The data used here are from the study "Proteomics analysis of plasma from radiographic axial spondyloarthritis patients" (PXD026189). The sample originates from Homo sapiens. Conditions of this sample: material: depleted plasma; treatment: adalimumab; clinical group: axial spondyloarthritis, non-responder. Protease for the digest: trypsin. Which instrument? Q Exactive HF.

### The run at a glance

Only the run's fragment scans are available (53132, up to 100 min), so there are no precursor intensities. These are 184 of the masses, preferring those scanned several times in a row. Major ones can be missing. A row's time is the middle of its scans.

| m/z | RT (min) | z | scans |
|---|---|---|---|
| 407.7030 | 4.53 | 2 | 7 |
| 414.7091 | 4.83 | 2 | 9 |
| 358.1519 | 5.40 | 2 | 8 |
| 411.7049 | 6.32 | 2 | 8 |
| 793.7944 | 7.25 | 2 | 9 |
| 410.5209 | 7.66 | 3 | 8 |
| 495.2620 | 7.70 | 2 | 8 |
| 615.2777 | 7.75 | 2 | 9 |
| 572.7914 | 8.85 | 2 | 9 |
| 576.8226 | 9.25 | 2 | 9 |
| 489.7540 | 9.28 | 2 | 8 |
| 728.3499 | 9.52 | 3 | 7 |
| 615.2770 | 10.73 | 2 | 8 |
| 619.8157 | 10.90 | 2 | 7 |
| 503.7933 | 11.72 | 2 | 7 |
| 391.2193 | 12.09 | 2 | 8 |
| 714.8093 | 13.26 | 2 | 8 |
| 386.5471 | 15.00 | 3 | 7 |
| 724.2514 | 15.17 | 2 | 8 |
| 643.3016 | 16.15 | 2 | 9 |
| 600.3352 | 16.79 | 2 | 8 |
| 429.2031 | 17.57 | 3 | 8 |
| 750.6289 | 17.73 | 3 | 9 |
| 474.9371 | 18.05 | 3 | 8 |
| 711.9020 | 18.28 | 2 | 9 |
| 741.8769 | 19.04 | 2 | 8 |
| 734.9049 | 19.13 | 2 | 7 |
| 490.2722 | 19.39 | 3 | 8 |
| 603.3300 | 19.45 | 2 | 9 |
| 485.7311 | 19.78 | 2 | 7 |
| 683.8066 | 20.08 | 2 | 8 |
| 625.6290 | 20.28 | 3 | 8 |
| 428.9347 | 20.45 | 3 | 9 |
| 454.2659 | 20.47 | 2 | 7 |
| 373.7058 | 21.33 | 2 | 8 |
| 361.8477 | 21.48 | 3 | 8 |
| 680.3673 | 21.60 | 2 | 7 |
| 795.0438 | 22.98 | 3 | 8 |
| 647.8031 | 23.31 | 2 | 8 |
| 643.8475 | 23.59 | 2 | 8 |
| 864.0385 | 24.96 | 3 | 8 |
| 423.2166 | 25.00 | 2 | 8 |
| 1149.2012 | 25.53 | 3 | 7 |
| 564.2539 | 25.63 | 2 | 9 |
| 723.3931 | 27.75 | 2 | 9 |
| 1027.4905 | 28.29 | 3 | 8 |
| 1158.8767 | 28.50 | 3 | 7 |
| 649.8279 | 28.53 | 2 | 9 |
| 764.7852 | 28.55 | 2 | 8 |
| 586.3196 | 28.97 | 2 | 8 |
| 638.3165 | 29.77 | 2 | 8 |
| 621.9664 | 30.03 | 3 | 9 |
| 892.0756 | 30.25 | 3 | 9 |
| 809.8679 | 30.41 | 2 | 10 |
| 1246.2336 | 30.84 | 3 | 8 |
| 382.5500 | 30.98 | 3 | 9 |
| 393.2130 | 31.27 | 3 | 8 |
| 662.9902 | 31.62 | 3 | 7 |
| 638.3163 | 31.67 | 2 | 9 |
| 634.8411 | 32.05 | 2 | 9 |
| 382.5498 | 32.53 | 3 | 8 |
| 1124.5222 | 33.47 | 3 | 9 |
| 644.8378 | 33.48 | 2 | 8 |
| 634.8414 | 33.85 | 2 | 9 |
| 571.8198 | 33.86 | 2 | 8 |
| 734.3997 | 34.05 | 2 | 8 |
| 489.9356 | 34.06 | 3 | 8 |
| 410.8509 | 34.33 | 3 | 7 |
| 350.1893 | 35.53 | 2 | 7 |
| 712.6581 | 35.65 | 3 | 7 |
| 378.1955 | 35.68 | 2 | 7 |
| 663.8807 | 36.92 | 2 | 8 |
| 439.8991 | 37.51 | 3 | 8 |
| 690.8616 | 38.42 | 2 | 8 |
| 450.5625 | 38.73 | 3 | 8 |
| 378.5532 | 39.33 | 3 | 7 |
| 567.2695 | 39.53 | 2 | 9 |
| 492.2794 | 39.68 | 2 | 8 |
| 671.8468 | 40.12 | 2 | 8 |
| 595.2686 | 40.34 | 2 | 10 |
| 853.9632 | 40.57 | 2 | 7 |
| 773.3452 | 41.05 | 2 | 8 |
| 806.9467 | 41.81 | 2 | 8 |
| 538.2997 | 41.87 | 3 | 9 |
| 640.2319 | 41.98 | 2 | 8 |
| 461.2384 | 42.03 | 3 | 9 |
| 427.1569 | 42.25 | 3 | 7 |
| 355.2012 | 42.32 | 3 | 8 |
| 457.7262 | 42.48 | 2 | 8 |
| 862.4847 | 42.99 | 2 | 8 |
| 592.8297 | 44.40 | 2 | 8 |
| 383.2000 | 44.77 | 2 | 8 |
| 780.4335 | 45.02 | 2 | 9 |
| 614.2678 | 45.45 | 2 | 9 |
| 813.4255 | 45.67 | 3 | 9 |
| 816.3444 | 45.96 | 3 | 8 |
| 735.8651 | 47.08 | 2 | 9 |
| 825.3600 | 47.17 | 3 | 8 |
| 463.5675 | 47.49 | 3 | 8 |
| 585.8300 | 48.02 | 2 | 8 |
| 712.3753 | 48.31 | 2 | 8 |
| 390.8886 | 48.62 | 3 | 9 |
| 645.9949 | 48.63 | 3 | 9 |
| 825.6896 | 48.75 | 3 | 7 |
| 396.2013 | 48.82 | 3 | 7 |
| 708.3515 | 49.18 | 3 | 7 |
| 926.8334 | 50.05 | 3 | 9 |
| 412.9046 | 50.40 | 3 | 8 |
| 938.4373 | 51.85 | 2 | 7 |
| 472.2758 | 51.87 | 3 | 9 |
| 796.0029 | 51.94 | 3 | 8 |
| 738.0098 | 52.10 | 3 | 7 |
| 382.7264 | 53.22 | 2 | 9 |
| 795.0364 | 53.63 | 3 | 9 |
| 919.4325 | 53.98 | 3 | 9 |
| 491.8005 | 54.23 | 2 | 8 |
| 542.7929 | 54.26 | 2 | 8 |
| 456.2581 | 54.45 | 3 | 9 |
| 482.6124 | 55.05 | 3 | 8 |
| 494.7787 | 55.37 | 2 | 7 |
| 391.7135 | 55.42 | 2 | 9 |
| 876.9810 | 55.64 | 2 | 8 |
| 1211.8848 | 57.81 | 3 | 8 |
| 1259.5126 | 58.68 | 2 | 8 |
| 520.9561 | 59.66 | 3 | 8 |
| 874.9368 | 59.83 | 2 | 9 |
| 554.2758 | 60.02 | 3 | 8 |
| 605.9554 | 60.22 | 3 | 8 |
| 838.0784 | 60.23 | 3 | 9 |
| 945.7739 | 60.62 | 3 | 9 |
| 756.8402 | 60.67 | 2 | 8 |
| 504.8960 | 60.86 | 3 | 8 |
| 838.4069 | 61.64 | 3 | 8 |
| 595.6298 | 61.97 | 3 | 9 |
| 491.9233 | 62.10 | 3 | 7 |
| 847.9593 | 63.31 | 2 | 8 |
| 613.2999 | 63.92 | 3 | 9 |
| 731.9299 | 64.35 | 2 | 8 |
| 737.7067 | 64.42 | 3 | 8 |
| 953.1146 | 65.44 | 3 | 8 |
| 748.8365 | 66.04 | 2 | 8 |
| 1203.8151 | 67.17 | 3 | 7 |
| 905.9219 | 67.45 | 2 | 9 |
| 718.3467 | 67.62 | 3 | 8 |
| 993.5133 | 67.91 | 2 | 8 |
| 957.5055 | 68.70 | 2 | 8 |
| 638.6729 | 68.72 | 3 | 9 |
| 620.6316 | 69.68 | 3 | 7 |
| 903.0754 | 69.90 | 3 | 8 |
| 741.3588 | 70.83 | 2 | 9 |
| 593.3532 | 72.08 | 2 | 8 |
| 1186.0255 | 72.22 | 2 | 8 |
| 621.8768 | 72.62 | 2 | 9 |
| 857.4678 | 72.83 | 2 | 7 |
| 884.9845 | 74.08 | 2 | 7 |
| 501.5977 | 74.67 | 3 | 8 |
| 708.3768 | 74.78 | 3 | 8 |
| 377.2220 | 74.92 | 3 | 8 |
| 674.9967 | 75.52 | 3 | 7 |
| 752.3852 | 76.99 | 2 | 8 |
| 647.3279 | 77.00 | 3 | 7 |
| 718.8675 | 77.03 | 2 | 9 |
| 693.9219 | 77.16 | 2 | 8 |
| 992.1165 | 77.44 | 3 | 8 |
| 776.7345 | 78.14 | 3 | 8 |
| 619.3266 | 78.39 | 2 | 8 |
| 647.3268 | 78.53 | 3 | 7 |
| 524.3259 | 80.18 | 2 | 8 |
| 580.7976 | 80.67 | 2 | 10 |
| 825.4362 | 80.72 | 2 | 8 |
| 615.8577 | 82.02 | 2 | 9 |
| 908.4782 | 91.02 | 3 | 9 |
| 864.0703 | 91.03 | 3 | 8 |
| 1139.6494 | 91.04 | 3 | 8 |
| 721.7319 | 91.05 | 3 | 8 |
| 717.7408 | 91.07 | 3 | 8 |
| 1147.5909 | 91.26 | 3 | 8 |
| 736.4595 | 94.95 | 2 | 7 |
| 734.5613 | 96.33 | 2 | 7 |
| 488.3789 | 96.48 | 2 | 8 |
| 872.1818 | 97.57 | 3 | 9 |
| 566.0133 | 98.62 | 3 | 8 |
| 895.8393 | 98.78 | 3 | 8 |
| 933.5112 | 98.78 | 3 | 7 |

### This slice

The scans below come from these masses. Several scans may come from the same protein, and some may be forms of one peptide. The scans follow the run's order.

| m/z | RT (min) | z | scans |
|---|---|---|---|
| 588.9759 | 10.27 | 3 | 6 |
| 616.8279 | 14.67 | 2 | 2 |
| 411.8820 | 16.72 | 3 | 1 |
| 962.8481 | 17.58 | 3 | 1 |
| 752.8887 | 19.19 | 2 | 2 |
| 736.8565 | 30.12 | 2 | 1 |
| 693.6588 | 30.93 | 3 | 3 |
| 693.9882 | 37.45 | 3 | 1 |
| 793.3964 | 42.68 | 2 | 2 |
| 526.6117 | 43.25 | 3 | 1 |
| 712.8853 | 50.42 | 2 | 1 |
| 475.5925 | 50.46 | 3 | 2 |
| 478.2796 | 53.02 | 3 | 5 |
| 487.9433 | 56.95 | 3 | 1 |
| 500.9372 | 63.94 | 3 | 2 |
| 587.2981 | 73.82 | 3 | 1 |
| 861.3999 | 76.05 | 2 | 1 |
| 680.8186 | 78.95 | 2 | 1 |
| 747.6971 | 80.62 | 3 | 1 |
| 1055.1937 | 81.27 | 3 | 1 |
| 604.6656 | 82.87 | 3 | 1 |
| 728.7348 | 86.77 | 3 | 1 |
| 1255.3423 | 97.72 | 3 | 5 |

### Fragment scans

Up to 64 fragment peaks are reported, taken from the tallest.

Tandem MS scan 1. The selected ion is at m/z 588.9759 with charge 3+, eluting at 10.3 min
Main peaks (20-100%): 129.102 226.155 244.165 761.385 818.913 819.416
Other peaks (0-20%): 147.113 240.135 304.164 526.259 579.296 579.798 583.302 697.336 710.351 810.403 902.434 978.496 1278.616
Possible peptides:
- KDNSVHW[Oxidation]ERPQKPK 35%
Source protein: Alpha-2-macroglobulin (A2M, P01023), if the peptide is right
Peak identities: 129.102 y1-H2O, 244.165 y2, 819.416 y13²⁺+i, 818.913 y13²⁺, 761.385 b12²⁺, 226.155 y2-H2O, 583.302 precursor-NH3³⁺, 697.336 b11²⁺, 810.403 y13-NH3²⁺, 526.259 b5-H2O, 147.113 y1

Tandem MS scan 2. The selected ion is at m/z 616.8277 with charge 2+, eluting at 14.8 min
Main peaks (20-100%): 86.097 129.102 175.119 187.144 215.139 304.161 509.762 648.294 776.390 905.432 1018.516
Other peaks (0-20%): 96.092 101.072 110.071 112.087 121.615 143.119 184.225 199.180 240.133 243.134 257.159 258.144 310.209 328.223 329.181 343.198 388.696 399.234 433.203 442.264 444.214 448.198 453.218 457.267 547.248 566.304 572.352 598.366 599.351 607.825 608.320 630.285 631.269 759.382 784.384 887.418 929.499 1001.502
Possible peptides:
- TLIEKTNEER 99%
Source protein: Clusterin (CLU, P10909)
Peak identities: 187.144 a2, 215.139 b2, 905.432 y7, 1018.516 y8, 648.294 y5, 776.390 y6, 175.119 y1, 509.762 y8²⁺, 86.097 imm(L/I), 304.161 y2, 328.223 b3, 240.133 int EK-H2O, 547.248 y4, 243.134 int IE, 388.696 y6²⁺, 453.218 y7²⁺, 887.418 y7-H2O, 566.304 y9²⁺, 444.214 y7-H2O²⁺, 607.825 precursor-H2O²⁺, 608.320 precursor-NH3²⁺, 457.267 b4, 433.203 y3, 630.285 y5-H2O, 929.499 b8, 258.144 int EK, 631.269 y5-NH3, 310.209 b3-H2O, 112.087 imm(R-NH3)

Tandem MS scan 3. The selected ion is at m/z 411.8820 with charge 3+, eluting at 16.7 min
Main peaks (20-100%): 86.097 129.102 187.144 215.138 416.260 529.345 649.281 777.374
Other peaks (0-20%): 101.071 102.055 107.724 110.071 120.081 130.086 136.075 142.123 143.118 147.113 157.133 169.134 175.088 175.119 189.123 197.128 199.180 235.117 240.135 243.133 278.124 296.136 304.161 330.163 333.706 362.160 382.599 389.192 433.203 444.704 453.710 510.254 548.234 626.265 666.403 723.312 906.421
Against scan 2, the neutral mass is about 0.98 Da heavier. Shared peaks include that scan's b2, y1, y2 and y3. Shifted by that mass, divided by the ion's charge: that scan's y4 to 548.234, y5 to 649.281, y6 to 777.374, y6²⁺ to 389.192, y7 to 906.421.
Possible peptides:
- TLIEKTN[Deamidated]EER 99%
Source protein: Clusterin (CLU, P10909)
Peak identities: 187.144 a2, 86.097 imm(L/I), 649.281 y5, 777.374 y6, 215.138 b2, 510.254 y8²⁺, 175.119 y1, 304.161 y2, 906.421 y7, 433.203 y3, 243.133 int IE, 389.192 y6²⁺, 444.704 y7-H2O²⁺, 548.234 y4, 453.710 y7²⁺, 197.128 b2-H2O, 102.055 imm(E)

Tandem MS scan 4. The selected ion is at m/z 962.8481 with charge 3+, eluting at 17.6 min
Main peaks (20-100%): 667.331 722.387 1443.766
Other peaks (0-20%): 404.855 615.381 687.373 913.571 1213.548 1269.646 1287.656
Possible peptides: not identified

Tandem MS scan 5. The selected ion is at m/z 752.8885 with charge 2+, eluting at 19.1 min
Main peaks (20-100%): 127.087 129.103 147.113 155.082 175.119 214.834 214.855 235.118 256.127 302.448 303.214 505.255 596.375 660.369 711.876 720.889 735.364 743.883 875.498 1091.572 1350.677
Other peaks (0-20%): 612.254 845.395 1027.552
Possible peptides: no reliable match

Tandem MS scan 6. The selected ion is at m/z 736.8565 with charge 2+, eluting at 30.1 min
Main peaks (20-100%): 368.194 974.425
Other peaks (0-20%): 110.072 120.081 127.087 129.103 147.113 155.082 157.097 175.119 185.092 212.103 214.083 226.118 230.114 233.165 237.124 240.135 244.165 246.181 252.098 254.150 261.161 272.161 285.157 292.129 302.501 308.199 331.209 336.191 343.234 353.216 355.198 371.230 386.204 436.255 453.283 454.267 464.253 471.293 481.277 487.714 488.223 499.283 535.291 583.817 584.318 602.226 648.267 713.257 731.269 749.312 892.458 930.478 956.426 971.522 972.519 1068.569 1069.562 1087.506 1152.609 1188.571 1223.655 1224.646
Possible peptides:
- GVQTLPQTC[Carbamidomethyl]DEPK 99%
Source protein: Alpha-2-macroglobulin (A2M, P01023)
Peak identities: 974.425 y8, 368.194 b4-H2O, 386.204 b4, 129.103 a2, 481.277 b5-H2O, 212.103 int QT-H2O, 731.269 int PQTC[Carbamidomethyl]DE, 1188.571 y10, 285.157 b3, 1087.506 y9, 244.165 y2, 230.114 int QT, 157.097 b2, 749.312 y6, 602.226 int PQTC[Carbamidomethyl]D, 471.293 a5, 147.113 y1, 956.426 y8-H2O, 499.283 b5, 648.267 y5, 355.198 y3-H2O, 487.714 y8²⁺, 226.118 int PQ

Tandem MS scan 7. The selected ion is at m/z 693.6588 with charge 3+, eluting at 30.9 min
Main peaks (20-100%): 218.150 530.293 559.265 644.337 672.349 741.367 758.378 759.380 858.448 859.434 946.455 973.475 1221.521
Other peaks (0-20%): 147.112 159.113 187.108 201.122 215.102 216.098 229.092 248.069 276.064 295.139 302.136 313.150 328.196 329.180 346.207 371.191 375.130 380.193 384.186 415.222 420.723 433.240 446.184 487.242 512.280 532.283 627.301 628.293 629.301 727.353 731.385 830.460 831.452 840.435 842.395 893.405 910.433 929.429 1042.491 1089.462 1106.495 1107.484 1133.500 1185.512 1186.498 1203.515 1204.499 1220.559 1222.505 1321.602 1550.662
Possible peptides:
- C[Carbamidomethyl]REILSVDC[Carbamidomethyl]STNNPSQAK 99%
Source protein: Clusterin (CLU, P10909)
Peak identities: 530.293 y5, 759.380 b6, 672.349 b5, 973.475 b8, 859.434 y8, 741.367 b6-H2O, 858.448 b7, 946.455 y9, 758.378 y7, 644.337 y6, 559.265 b4, 218.150 y2, 1221.521 y11, 1106.495 y10, 830.460 a7, 302.136 int SVD, 1133.500 b9, 276.064 int DC[Carbamidomethyl], 147.112 y1, 187.108 int SV, 433.240 y4, 929.429 y9-NH3, 313.150 int PSQ, 159.113 int SV-CO, 842.395 y8-NH3, 346.207 y3, 1204.499 y11-NH3, 215.102 int VD, 384.186 int PSQA, 329.180 y3-NH3, 1089.462 y10-NH3, 248.069 int C[Carbamidomethyl]S, 627.301 y6-NH3, 512.280 y5-H2O, 371.191 b6-H2O²⁺, 1321.602 b11, 487.242 b8²⁺, 446.184 b3, 295.139 int PSQ-H2O, 731.385 a6, 415.222 int LSVD, 1203.515 b10-NH3, 840.435 b7-H2O, 380.193 b6²⁺, 216.098 int TN, 375.130 int VDC[Carbamidomethyl], 229.092 int NN, 328.196 y3-H2O, 420.723 b7-H2O²⁺, 201.122 y2-NH3

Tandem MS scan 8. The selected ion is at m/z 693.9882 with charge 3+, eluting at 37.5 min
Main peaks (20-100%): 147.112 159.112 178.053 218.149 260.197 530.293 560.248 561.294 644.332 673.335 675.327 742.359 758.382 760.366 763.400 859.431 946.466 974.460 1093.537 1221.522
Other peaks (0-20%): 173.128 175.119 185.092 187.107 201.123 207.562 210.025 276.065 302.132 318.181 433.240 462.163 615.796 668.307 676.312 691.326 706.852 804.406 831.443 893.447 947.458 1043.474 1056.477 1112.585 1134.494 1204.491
Possible peptides: unassigned

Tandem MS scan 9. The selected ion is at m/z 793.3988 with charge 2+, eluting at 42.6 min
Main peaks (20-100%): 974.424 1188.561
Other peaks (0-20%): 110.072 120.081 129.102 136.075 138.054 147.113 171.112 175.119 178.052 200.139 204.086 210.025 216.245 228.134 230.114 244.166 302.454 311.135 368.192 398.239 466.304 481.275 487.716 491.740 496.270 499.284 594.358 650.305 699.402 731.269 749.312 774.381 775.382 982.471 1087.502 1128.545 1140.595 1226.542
Relative to scan 6, this peptide measures about 113.08 Da heavier. The peaks in common include that scan's y1, y2, y6, y8, y8²⁺, y9 and y10. Moved by the same mass: scan 6's b3 to 398.239 (b4 here), b4 to 499.284 (b5 here).
Possible peptides:
- LGVQTLPQTC[Carbamidomethyl]DEPK 99%
Source protein: Alpha-2-macroglobulin (A2M, P01023)
Peak identities: 974.424 y8, 1188.561 y10, 129.102 y1-H2O, 1087.502 y9, 731.269 int PQTC[Carbamidomethyl]DE, 481.275 b5-H2O, 749.312 y6, 228.134 int VQ, 244.166 y2, 594.358 b6-H2O, 147.113 y1, 200.139 int VQ-CO, 487.716 y8²⁺, 230.114 int QT, 499.284 b5, 398.239 b4, 650.305 y11-NH3²⁺, 171.112 b2

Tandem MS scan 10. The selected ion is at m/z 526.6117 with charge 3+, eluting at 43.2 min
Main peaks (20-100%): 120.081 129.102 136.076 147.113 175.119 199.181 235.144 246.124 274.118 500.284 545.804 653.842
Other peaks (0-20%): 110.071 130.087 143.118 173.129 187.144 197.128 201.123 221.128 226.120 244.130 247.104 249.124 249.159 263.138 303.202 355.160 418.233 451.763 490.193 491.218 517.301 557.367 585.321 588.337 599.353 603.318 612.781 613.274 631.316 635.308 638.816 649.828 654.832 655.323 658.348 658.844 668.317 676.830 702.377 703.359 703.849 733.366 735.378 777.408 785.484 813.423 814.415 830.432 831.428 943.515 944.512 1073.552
Possible peptides:
- YVNKEIQ[Deamidated]NAVN[Deamidated]GVK 55%
- YVN[Deamidated]KEIQNAVN[Deamidated]GVK 25%
- YVNKEIQN[Deamidated]AVN[Deamidated]GVK 15%
These differ only in where the modification sits.
Source protein: Clusterin (CLU, P10909)
Peak identities (best match): 136.076 imm(Y), 235.144 a2, 129.102 y1-H2O, 147.113 y1, 303.202 y3, 702.377 y7, 517.301 y5, 130.087 y1-NH3, 418.233 y4, 588.337 y6, 944.512 y9, 1073.552 y10, 263.138 b2, 649.828 y12-NH3²⁺, 831.428 y8, 658.348 y12²⁺

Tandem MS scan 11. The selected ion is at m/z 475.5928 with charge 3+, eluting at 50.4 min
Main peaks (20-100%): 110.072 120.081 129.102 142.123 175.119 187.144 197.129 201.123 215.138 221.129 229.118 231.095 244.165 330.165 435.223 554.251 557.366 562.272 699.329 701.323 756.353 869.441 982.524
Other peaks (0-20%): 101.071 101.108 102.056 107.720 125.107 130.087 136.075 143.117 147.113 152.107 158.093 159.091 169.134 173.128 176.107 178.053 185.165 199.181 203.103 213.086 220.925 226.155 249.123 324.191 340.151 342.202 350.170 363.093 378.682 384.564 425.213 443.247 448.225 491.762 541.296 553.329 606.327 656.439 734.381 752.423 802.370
Possible peptides:
- LTEVLLGHNSWR 99%
Source protein: Platelet glycoprotein V (GP5, P40197)
Peak identities: 756.353 y6, 187.144 a2, 869.441 y7, 982.524 y8, 197.129 b2-H2O, 110.072 imm(H), 562.272 y4, 215.138 b2, 330.165 int TEV, 175.119 y1, 435.223 y7²⁺, 699.329 y5, 342.202 int EVL, 491.762 y8²⁺, 324.191 int EVL-H2O, 159.091 imm(W), 102.056 imm(E), 158.093 y1-NH3, 443.247 b4, 350.170 y5²⁺, 541.296 y9²⁺, 448.225 y3, 378.682 y6²⁺

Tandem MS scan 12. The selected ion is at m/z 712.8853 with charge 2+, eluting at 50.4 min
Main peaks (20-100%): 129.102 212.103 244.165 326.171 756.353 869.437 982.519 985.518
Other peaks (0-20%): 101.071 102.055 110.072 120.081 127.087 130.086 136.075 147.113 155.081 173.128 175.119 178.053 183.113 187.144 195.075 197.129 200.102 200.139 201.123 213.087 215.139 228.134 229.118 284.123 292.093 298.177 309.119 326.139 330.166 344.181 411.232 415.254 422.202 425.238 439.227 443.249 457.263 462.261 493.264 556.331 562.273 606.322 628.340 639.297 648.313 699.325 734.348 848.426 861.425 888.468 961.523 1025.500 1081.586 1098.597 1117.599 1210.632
The same neutral mass as scan 11, at another charge and at about the same time. Recurring here: that scan's b2, b4, y1, y4, y5, y6, y7 and y8.
Possible peptides:
- LTEVLLGHNSWR 99%
Source protein: Platelet glycoprotein V (GP5, P40197)
Peak identities: 756.353 y6, 869.437 y7, 982.519 y8, 326.171 b3-H2O, 443.249 b4, 344.181 b3, 197.129 b2-H2O, 330.166 int TEV, 215.139 b2, 175.119 y1, 699.325 y5, 110.072 imm(H), 1081.586 y9, 1210.632 y10, 415.254 a4, 187.144 a2, 562.273 y4, 556.331 b5, 102.055 imm(E), 425.238 b4-H2O
Looks chimeric with: NPNLPPETVDSLK, 2+, precursor 712.37. Ions: 147.113 y1, 212.103 b2, 439.227 b4, 888.468 y8, 985.518 y9, 1098.597 y10

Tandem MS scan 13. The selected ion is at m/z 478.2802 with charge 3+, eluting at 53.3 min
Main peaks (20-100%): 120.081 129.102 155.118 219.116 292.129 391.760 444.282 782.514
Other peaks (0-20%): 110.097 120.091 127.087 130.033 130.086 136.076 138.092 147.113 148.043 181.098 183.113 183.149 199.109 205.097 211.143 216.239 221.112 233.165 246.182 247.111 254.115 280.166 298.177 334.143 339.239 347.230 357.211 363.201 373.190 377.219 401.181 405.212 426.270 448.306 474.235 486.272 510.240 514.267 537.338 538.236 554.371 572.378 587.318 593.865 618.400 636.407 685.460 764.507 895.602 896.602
Possible peptides:
- M[Oxidation]VSGFIPLKPTVK 99%
Source protein: Alpha-2-macroglobulin (A2M, P01023) (or a close relative)
Peak identities: 782.514 y7, 219.116 a2, 444.282 y4, 120.081 imm(F), 292.129 int SGF, 129.102 y1-H2O, 391.760 y7²⁺, 474.235 b5-CH4SO, 587.318 b6-CH4SO, 147.113 y1, 247.111 b2, 636.407 int PLKPTV, 572.378 y5, 426.270 y4-H2O, 130.086 y1-NH3, 685.460 y6, 183.149 int IP-CO, 339.239 int PLK, 211.143 int IP, 538.236 b5, 510.240 a5, 298.177 int PTV, 280.166 int PTV-H2O, 554.371 y5-H2O, 896.602 y8+i, 183.113 b2-CH4SO, 246.182 y2, 895.602 y8, 405.212 int SGFI, 764.507 y7-H2O, 486.272 b9-H2O²⁺, 181.098 int PT-H2O, 537.338 int PLKPT, 593.865 y11²⁺, 334.143 b3, 199.109 int PT, 205.097 int GF, 448.306 y8²⁺, 347.230 y3

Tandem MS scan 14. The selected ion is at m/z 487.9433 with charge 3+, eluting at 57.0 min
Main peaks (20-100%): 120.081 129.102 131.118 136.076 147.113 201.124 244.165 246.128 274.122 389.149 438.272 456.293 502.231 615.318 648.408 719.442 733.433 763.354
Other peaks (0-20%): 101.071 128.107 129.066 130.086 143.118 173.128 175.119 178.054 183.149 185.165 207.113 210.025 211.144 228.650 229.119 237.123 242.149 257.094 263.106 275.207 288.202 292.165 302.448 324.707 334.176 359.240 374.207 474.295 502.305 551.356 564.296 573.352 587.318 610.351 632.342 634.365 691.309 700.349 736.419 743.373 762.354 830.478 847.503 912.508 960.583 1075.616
Possible peptides:
- IC[Carbamidomethyl]LDLQAPLYKK 99%
Source protein: Platelet factor 4 (PF4, P02776)
Peak identities: 136.076 imm(Y), 648.408 y5, 129.102 y1-H2O, 502.231 b4, 274.122 b2, 246.128 a2, 389.149 int C[Carbamidomethyl]LD, 719.442 y6, 147.113 y1, 201.124 int LD-CO, 438.272 y3, 615.318 b5, 292.165 int YK, 211.144 int PL, 242.149 int LQ, 183.149 int PL-CO, 275.207 y2, 101.071 imm(Q), 324.707 y5²⁺, 130.086 y1-NH3, 374.207 int PLY, 502.305 int PLYK, 551.356 y4, 830.478 y7-NH3, 587.318 a5, 1075.616 y9, 960.583 y8, 847.503 y7, 229.119 int LD, 743.373 b6

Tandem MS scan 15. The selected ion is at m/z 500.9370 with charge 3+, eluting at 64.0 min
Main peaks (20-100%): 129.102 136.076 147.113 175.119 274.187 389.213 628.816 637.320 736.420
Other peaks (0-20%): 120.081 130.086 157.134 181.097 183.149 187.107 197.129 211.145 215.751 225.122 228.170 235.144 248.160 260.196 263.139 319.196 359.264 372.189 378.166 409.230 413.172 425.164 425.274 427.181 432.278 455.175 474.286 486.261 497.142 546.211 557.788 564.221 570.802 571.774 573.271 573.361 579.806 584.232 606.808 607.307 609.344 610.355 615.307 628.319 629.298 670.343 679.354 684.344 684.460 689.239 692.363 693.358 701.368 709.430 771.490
Possible peptides: no confident match

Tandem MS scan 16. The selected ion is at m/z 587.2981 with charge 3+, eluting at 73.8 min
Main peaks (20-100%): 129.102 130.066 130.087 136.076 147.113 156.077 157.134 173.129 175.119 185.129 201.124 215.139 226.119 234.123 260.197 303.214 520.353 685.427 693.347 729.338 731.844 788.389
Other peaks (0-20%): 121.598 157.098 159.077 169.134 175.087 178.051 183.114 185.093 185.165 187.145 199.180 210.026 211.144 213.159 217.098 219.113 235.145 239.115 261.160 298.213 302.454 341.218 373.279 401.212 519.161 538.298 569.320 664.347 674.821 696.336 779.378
Possible peptides:
- ALLAYAFALAGNQDKR with a calcium ion in place of two protons (+37.947 Da) (unlocalised) 40%
Source protein: Alpha-2-macroglobulin (A2M, P01023), if the peptide is right
Peak identities: 157.134 a2, 303.214 y2, 788.389 y14²⁺, 136.076 imm(Y), 175.119 y1, 185.129 b2, 731.844 y13²⁺, 298.213 b3, 779.378 y14-H2O²⁺, 219.113 int AF

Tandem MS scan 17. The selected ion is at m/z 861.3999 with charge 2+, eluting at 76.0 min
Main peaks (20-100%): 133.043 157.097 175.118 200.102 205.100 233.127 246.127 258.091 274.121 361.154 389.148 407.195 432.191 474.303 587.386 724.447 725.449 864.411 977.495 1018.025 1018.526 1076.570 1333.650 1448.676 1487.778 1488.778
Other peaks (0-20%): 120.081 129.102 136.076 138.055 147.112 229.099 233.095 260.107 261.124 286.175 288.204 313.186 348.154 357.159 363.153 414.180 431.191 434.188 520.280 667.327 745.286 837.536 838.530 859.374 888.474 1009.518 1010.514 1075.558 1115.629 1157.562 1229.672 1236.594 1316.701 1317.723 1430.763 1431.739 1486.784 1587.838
Possible peptides:
- C[Carbamidomethyl]LDPC[Carbamidomethyl]VISQEIMEK 99%
Source protein: Complement factor H-related protein 2 (CFHR2, P36980)
Peak identities: 246.127 a2, 1333.650 y11, 389.148 b3, 864.411 y7, 977.495 y8, 361.154 a3, 274.121 b2, 1448.676 y12, 1076.570 y9, 407.195 y3, 133.043 a1, 357.159 int PC[Carbamidomethyl]V, 667.327 y11²⁺, 520.280 y4, 129.102 y1-H2O, 1236.594 y10, 147.112 y1

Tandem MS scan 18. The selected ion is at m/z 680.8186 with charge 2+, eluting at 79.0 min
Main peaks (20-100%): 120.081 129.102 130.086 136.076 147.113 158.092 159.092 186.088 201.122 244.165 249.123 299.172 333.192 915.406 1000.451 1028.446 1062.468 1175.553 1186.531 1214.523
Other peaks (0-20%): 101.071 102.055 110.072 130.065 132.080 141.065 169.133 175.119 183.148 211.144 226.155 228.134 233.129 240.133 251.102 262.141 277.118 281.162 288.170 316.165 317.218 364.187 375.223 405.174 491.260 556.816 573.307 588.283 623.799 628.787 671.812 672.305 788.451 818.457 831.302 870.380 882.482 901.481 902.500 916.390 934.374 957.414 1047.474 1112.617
Possible peptides:
- QGLSHTADM[Oxidation]QTR 85%
Source protein: Phospholipid-transporting ATPase IB (ATP8A2, Q9NTI2)
Peak identities: 1062.468 y9, 158.092 a2, 186.088 b2, 299.172 b3, 1186.531 b11, 1175.553 y10, 101.071 a1, 110.072 imm(H), 175.119 y1, 672.305 precursor-NH3²⁺, 957.414 b9, 588.283 y10²⁺, 281.162 b3-H2O, 671.812 precursor-H2O²⁺

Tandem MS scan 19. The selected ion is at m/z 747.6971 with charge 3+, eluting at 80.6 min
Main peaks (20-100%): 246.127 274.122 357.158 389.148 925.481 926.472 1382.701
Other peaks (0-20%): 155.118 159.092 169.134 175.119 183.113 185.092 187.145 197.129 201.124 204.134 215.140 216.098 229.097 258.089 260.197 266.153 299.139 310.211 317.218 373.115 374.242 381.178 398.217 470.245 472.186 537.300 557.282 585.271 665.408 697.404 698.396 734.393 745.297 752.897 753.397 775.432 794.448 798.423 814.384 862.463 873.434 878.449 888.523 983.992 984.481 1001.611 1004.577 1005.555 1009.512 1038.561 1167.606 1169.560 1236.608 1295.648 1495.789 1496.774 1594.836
Possible peptides:
- C[Carbamidomethyl]LDPC[Carbamidomethyl]VISQEIMEKYNIK picked at isotope +1 99%
Source protein: Complement factor H-related protein 2 (CFHR2, P36980)
Peak identities: 246.127 a2, 926.472 y15²⁺, 389.148 b3, 1382.701 y11, 274.122 b2, 925.481 y7, 357.158 int PC[Carbamidomethyl]V, 258.089 int PC[Carbamidomethyl], 1495.789 y12, 472.186 int DPC[Carbamidomethyl]V, 470.245 int PC[Carbamidomethyl]VI, 1038.561 y8, 1167.606 y9, 373.115 int DPC[Carbamidomethyl], 537.300 y4, 665.408 y5, 794.448 y6, 201.124 int IS, 183.113 int IS-H2O, 983.992 y16²⁺, 745.297 b6, 1295.648 y10, 260.197 y2, 216.098 int SQ, 374.242 y3, 1594.836 y13

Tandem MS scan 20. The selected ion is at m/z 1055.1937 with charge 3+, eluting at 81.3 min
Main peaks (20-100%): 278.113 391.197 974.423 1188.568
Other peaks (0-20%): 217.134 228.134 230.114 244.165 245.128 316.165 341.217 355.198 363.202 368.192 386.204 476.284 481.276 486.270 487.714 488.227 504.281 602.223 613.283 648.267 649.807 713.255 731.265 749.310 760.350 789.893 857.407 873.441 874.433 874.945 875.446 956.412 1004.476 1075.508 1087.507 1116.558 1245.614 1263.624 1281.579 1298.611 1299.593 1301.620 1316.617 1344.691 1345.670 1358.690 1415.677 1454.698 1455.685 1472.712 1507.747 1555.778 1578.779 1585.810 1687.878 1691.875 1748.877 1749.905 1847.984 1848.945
Compared with scan 9, this peptide measures about 1577.78 Da heavier. Shared peaks include scan 9's y2, y6, y8, y8²⁺, y9 and y10. Shifted by that mass: scan 9's b2 to 1748.877 (b15 here).
Possible peptides:
- YNILPEKEEFPFALGVQTLPQTC[Carbamidomethyl]DEPK 99%
Source protein: Alpha-2-macroglobulin (A2M, P01023)
Peak identities: 974.423 y8, 1188.568 y10, 391.197 b3, 278.113 b2, 760.350 int PEKEEF, 1087.507 y9, 1472.712 y13, 1316.617 y11, 1263.624 b10, 1299.593 y11-NH3, 731.265 int PQTC[Carbamidomethyl]DE, 504.281 b4, 1245.614 b10-H2O, 749.310 y6, 244.165 y2, 316.165 int PFA, 355.198 y3-H2O, 1578.779 b13, 1691.875 b14, 1116.558 b9, 875.446 b15²⁺+i, 245.128 int FP, 1415.677 y12, 602.223 int PQTC[Carbamidomethyl]D, 956.412 y8-H2O, 789.893 b13²⁺, 648.267 y5, 1585.810 y14, 1455.685 y13-NH3, 1748.877 b15, 488.227 y4, 476.284 a4, 874.945 b15²⁺, 487.714 y8²⁺, 1298.611 y11-H2O, 228.134 int NI, 230.114 int QT, 341.217 int NIL, 1454.698 y13-H2O, 1507.747 b12, 486.270 b4-H2O, 386.204 int GVQT, 613.283 int PEKEE, 649.807 y11-H2O²⁺, 217.134 int FP-CO, 363.202 a3

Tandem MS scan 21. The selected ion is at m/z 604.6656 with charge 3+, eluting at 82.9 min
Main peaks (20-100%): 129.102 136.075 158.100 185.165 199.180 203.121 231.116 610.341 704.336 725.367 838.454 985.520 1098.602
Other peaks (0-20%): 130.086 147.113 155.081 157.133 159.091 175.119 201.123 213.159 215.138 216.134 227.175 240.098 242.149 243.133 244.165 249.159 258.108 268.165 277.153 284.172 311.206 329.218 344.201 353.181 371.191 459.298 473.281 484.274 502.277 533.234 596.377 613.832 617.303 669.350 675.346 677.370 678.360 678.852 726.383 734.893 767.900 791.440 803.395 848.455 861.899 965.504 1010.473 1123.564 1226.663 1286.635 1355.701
Possible peptides:
- MVLLEQLFLDHNALR 99%
Source protein: Platelet glycoprotein V (GP5, P40197)
Peak identities: 203.121 a2, 985.520 y8, 838.454 y7, 231.116 b2, 610.341 y5, 725.367 y6, 1098.602 y9, 199.180 int LL-CO, 185.165 int VL-CO, 371.191 int LEQ, 678.360 y11²⁺, 726.383 y12-NH3²⁺, 175.119 y1, 344.201 b3, 484.274 int LLEQ, 791.440 y13²⁺, 258.108 int EQ, 242.149 int QL, 227.175 int LL, 473.281 y4, 734.893 y12²⁺, 215.138 int LE-CO, 669.350 y11-H2O²⁺, 243.133 int LE, 213.159 int VL, 1226.663 y10, 240.098 int EQ-H2O, 1355.701 y11, 613.832 y10²⁺, 353.181 int LEQ-H2O

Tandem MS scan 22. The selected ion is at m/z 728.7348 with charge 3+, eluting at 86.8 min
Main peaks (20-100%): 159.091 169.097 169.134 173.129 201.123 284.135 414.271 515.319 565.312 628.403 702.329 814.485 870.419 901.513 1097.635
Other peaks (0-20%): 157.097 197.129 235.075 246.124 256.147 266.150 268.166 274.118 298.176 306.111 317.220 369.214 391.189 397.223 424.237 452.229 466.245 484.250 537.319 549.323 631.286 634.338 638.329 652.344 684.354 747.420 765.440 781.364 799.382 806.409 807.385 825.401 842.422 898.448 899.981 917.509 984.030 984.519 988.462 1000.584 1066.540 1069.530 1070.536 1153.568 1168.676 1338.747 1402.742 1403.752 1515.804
Possible peptides:
- AQSPARPRDSSLRQTIAATR picked at isotope +2 25%
Source protein: Microtubule cross-linking factor 3 (MTCL3, Q5TF21), if the peptide is right
Peak identities: 515.319 y9²⁺, 1066.540 b10, 424.237 b8-NH3²⁺, 1153.568 b11

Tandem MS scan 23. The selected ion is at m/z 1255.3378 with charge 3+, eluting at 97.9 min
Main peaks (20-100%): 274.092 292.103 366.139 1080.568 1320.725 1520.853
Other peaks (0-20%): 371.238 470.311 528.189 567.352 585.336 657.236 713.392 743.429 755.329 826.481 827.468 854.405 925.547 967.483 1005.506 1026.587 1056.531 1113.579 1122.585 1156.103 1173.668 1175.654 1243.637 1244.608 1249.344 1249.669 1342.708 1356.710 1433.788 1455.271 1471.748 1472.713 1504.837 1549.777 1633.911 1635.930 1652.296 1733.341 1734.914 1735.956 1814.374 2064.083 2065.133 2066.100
Possible peptides:
- TEVSSNHVLIYLDKVSN[Deamidated]QTLSLFFTVLQDVPVR picked at isotope +1 65%
- TEVSSNHVLIYLDKVSNQ[Deamidated]TLSLFFTVLQDVPVR picked at isotope +1 15%
- TEVSSNHVLIYLDKVSN[Deamidated]Q[Deamidated]TLSLFFTVLQDVPVR 5%
The extra dalton could be deamidation or an isotope peak.
Source protein: Alpha-2-macroglobulin (A2M, P01023)
Peak identities (best match): 1320.725 y11, 1080.568 b10, 1520.853 y13, 470.311 y4, 1173.668 y10, 371.238 y3, 854.405 b8, 967.483 b9, 826.481 y7, 1026.587 y9, 1243.637 b11, 755.329 b7, 713.392 y6, 1433.788 y12, 1356.710 b12, 1633.911 y14, 1249.669 precursor-NH3³⁺+i, 1471.748 b13, 585.336 y5, 2065.133 y18, 1056.531 b19-H2O²⁺, 925.547 y8, 1504.837 y26²⁺, 1113.579 b20-NH3²⁺, 1249.344 precursor-NH3³⁺

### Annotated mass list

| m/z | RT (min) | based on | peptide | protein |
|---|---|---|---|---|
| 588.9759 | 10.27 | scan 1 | KDNSVHW[Oxidation]ERPQKPK (only a guess) | A2M, if the peptide is right |
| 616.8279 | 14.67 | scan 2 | TLIEKTNEER | CLU |
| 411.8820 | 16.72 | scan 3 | TLIEKTN[Deamidated]EER | CLU |
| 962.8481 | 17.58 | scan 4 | unassigned | - |
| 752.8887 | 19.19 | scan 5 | unassigned | - |
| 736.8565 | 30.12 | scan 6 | GVQTLPQTC[Carbamidomethyl]DEPK | A2M |
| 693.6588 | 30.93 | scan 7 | C[Carbamidomethyl]REILSVDC[Carbamidomethyl]STNNPSQAK | CLU |
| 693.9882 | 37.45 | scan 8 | unassigned | - |
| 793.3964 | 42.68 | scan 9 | LGVQTLPQTC[Carbamidomethyl]DEPK | A2M |
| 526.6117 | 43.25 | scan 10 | YVNKEIQ[Deamidated]NAVN[Deamidated]GVK (site uncertain) | CLU |
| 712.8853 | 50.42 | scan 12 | LTEVLLGHNSWR | GP5 |
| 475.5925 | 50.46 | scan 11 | LTEVLLGHNSWR | GP5 |
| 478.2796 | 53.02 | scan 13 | M[Oxidation]VSGFIPLKPTVK | A2M (or a close relative) |
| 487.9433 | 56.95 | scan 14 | IC[Carbamidomethyl]LDLQAPLYKK | PF4 |
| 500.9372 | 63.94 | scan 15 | unassigned | - |
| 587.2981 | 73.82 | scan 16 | ALLAYAFALAGNQDKR with a calcium ion in place of two protons (+37.947 Da); the site is not settled (only a guess) | A2M, if the peptide is right |
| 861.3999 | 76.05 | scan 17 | C[Carbamidomethyl]LDPC[Carbamidomethyl]VISQEIMEK | CFHR2 |
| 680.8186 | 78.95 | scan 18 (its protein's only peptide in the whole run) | QGLSHTADM[Oxidation]QTR | ATP8A2 (rests on one peptide) |
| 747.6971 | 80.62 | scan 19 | C[Carbamidomethyl]LDPC[Carbamidomethyl]VISQEIMEKYNIK picked at isotope +1 | CFHR2 |
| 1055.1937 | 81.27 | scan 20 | YNILPEKEEFPFALGVQTLPQTC[Carbamidomethyl]DEPK | A2M |
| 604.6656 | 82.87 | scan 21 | MVLLEQLFLDHNALR | GP5 |
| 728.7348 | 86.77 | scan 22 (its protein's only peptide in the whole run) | AQSPARPRDSSLRQTIAATR picked at isotope +2 (only a guess) | MTCL3, if the peptide is right (rests on one peptide) |
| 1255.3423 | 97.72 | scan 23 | TEVSSNHVLIYLDKVSN[Deamidated]QTLSLFFTVLQDVPVR picked at isotope +1 (uncertain) | A2M |

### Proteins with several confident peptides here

- Scans 2, 3, 7 and 10: 3 peptides of Clusterin (CLU, P10909). These scans cover residues 41-54, 58-67 and 305-322 of its 449 residues.
- Scans 6, 9, 13, 20 and 23: 5 peptides of Alpha-2-macroglobulin (A2M, P01023). These scans cover residues 1330-1356, 1385-1397 and 1408-1440 of its 1474 residues. 1 of the peptides could also come from a close relative. Scans 1 and 16 may belong here too.
- Scans 11, 12 and 21: 2 peptides of Platelet glycoprotein V (GP5, P40197). These scans cover residues 121-135 and 413-424 of its 560 residues.
- Scans 17 and 19: 2 peptides of Complement factor H-related protein 2 (CFHR2, P36980). These scans cover residues 203-220 of its 270 residues.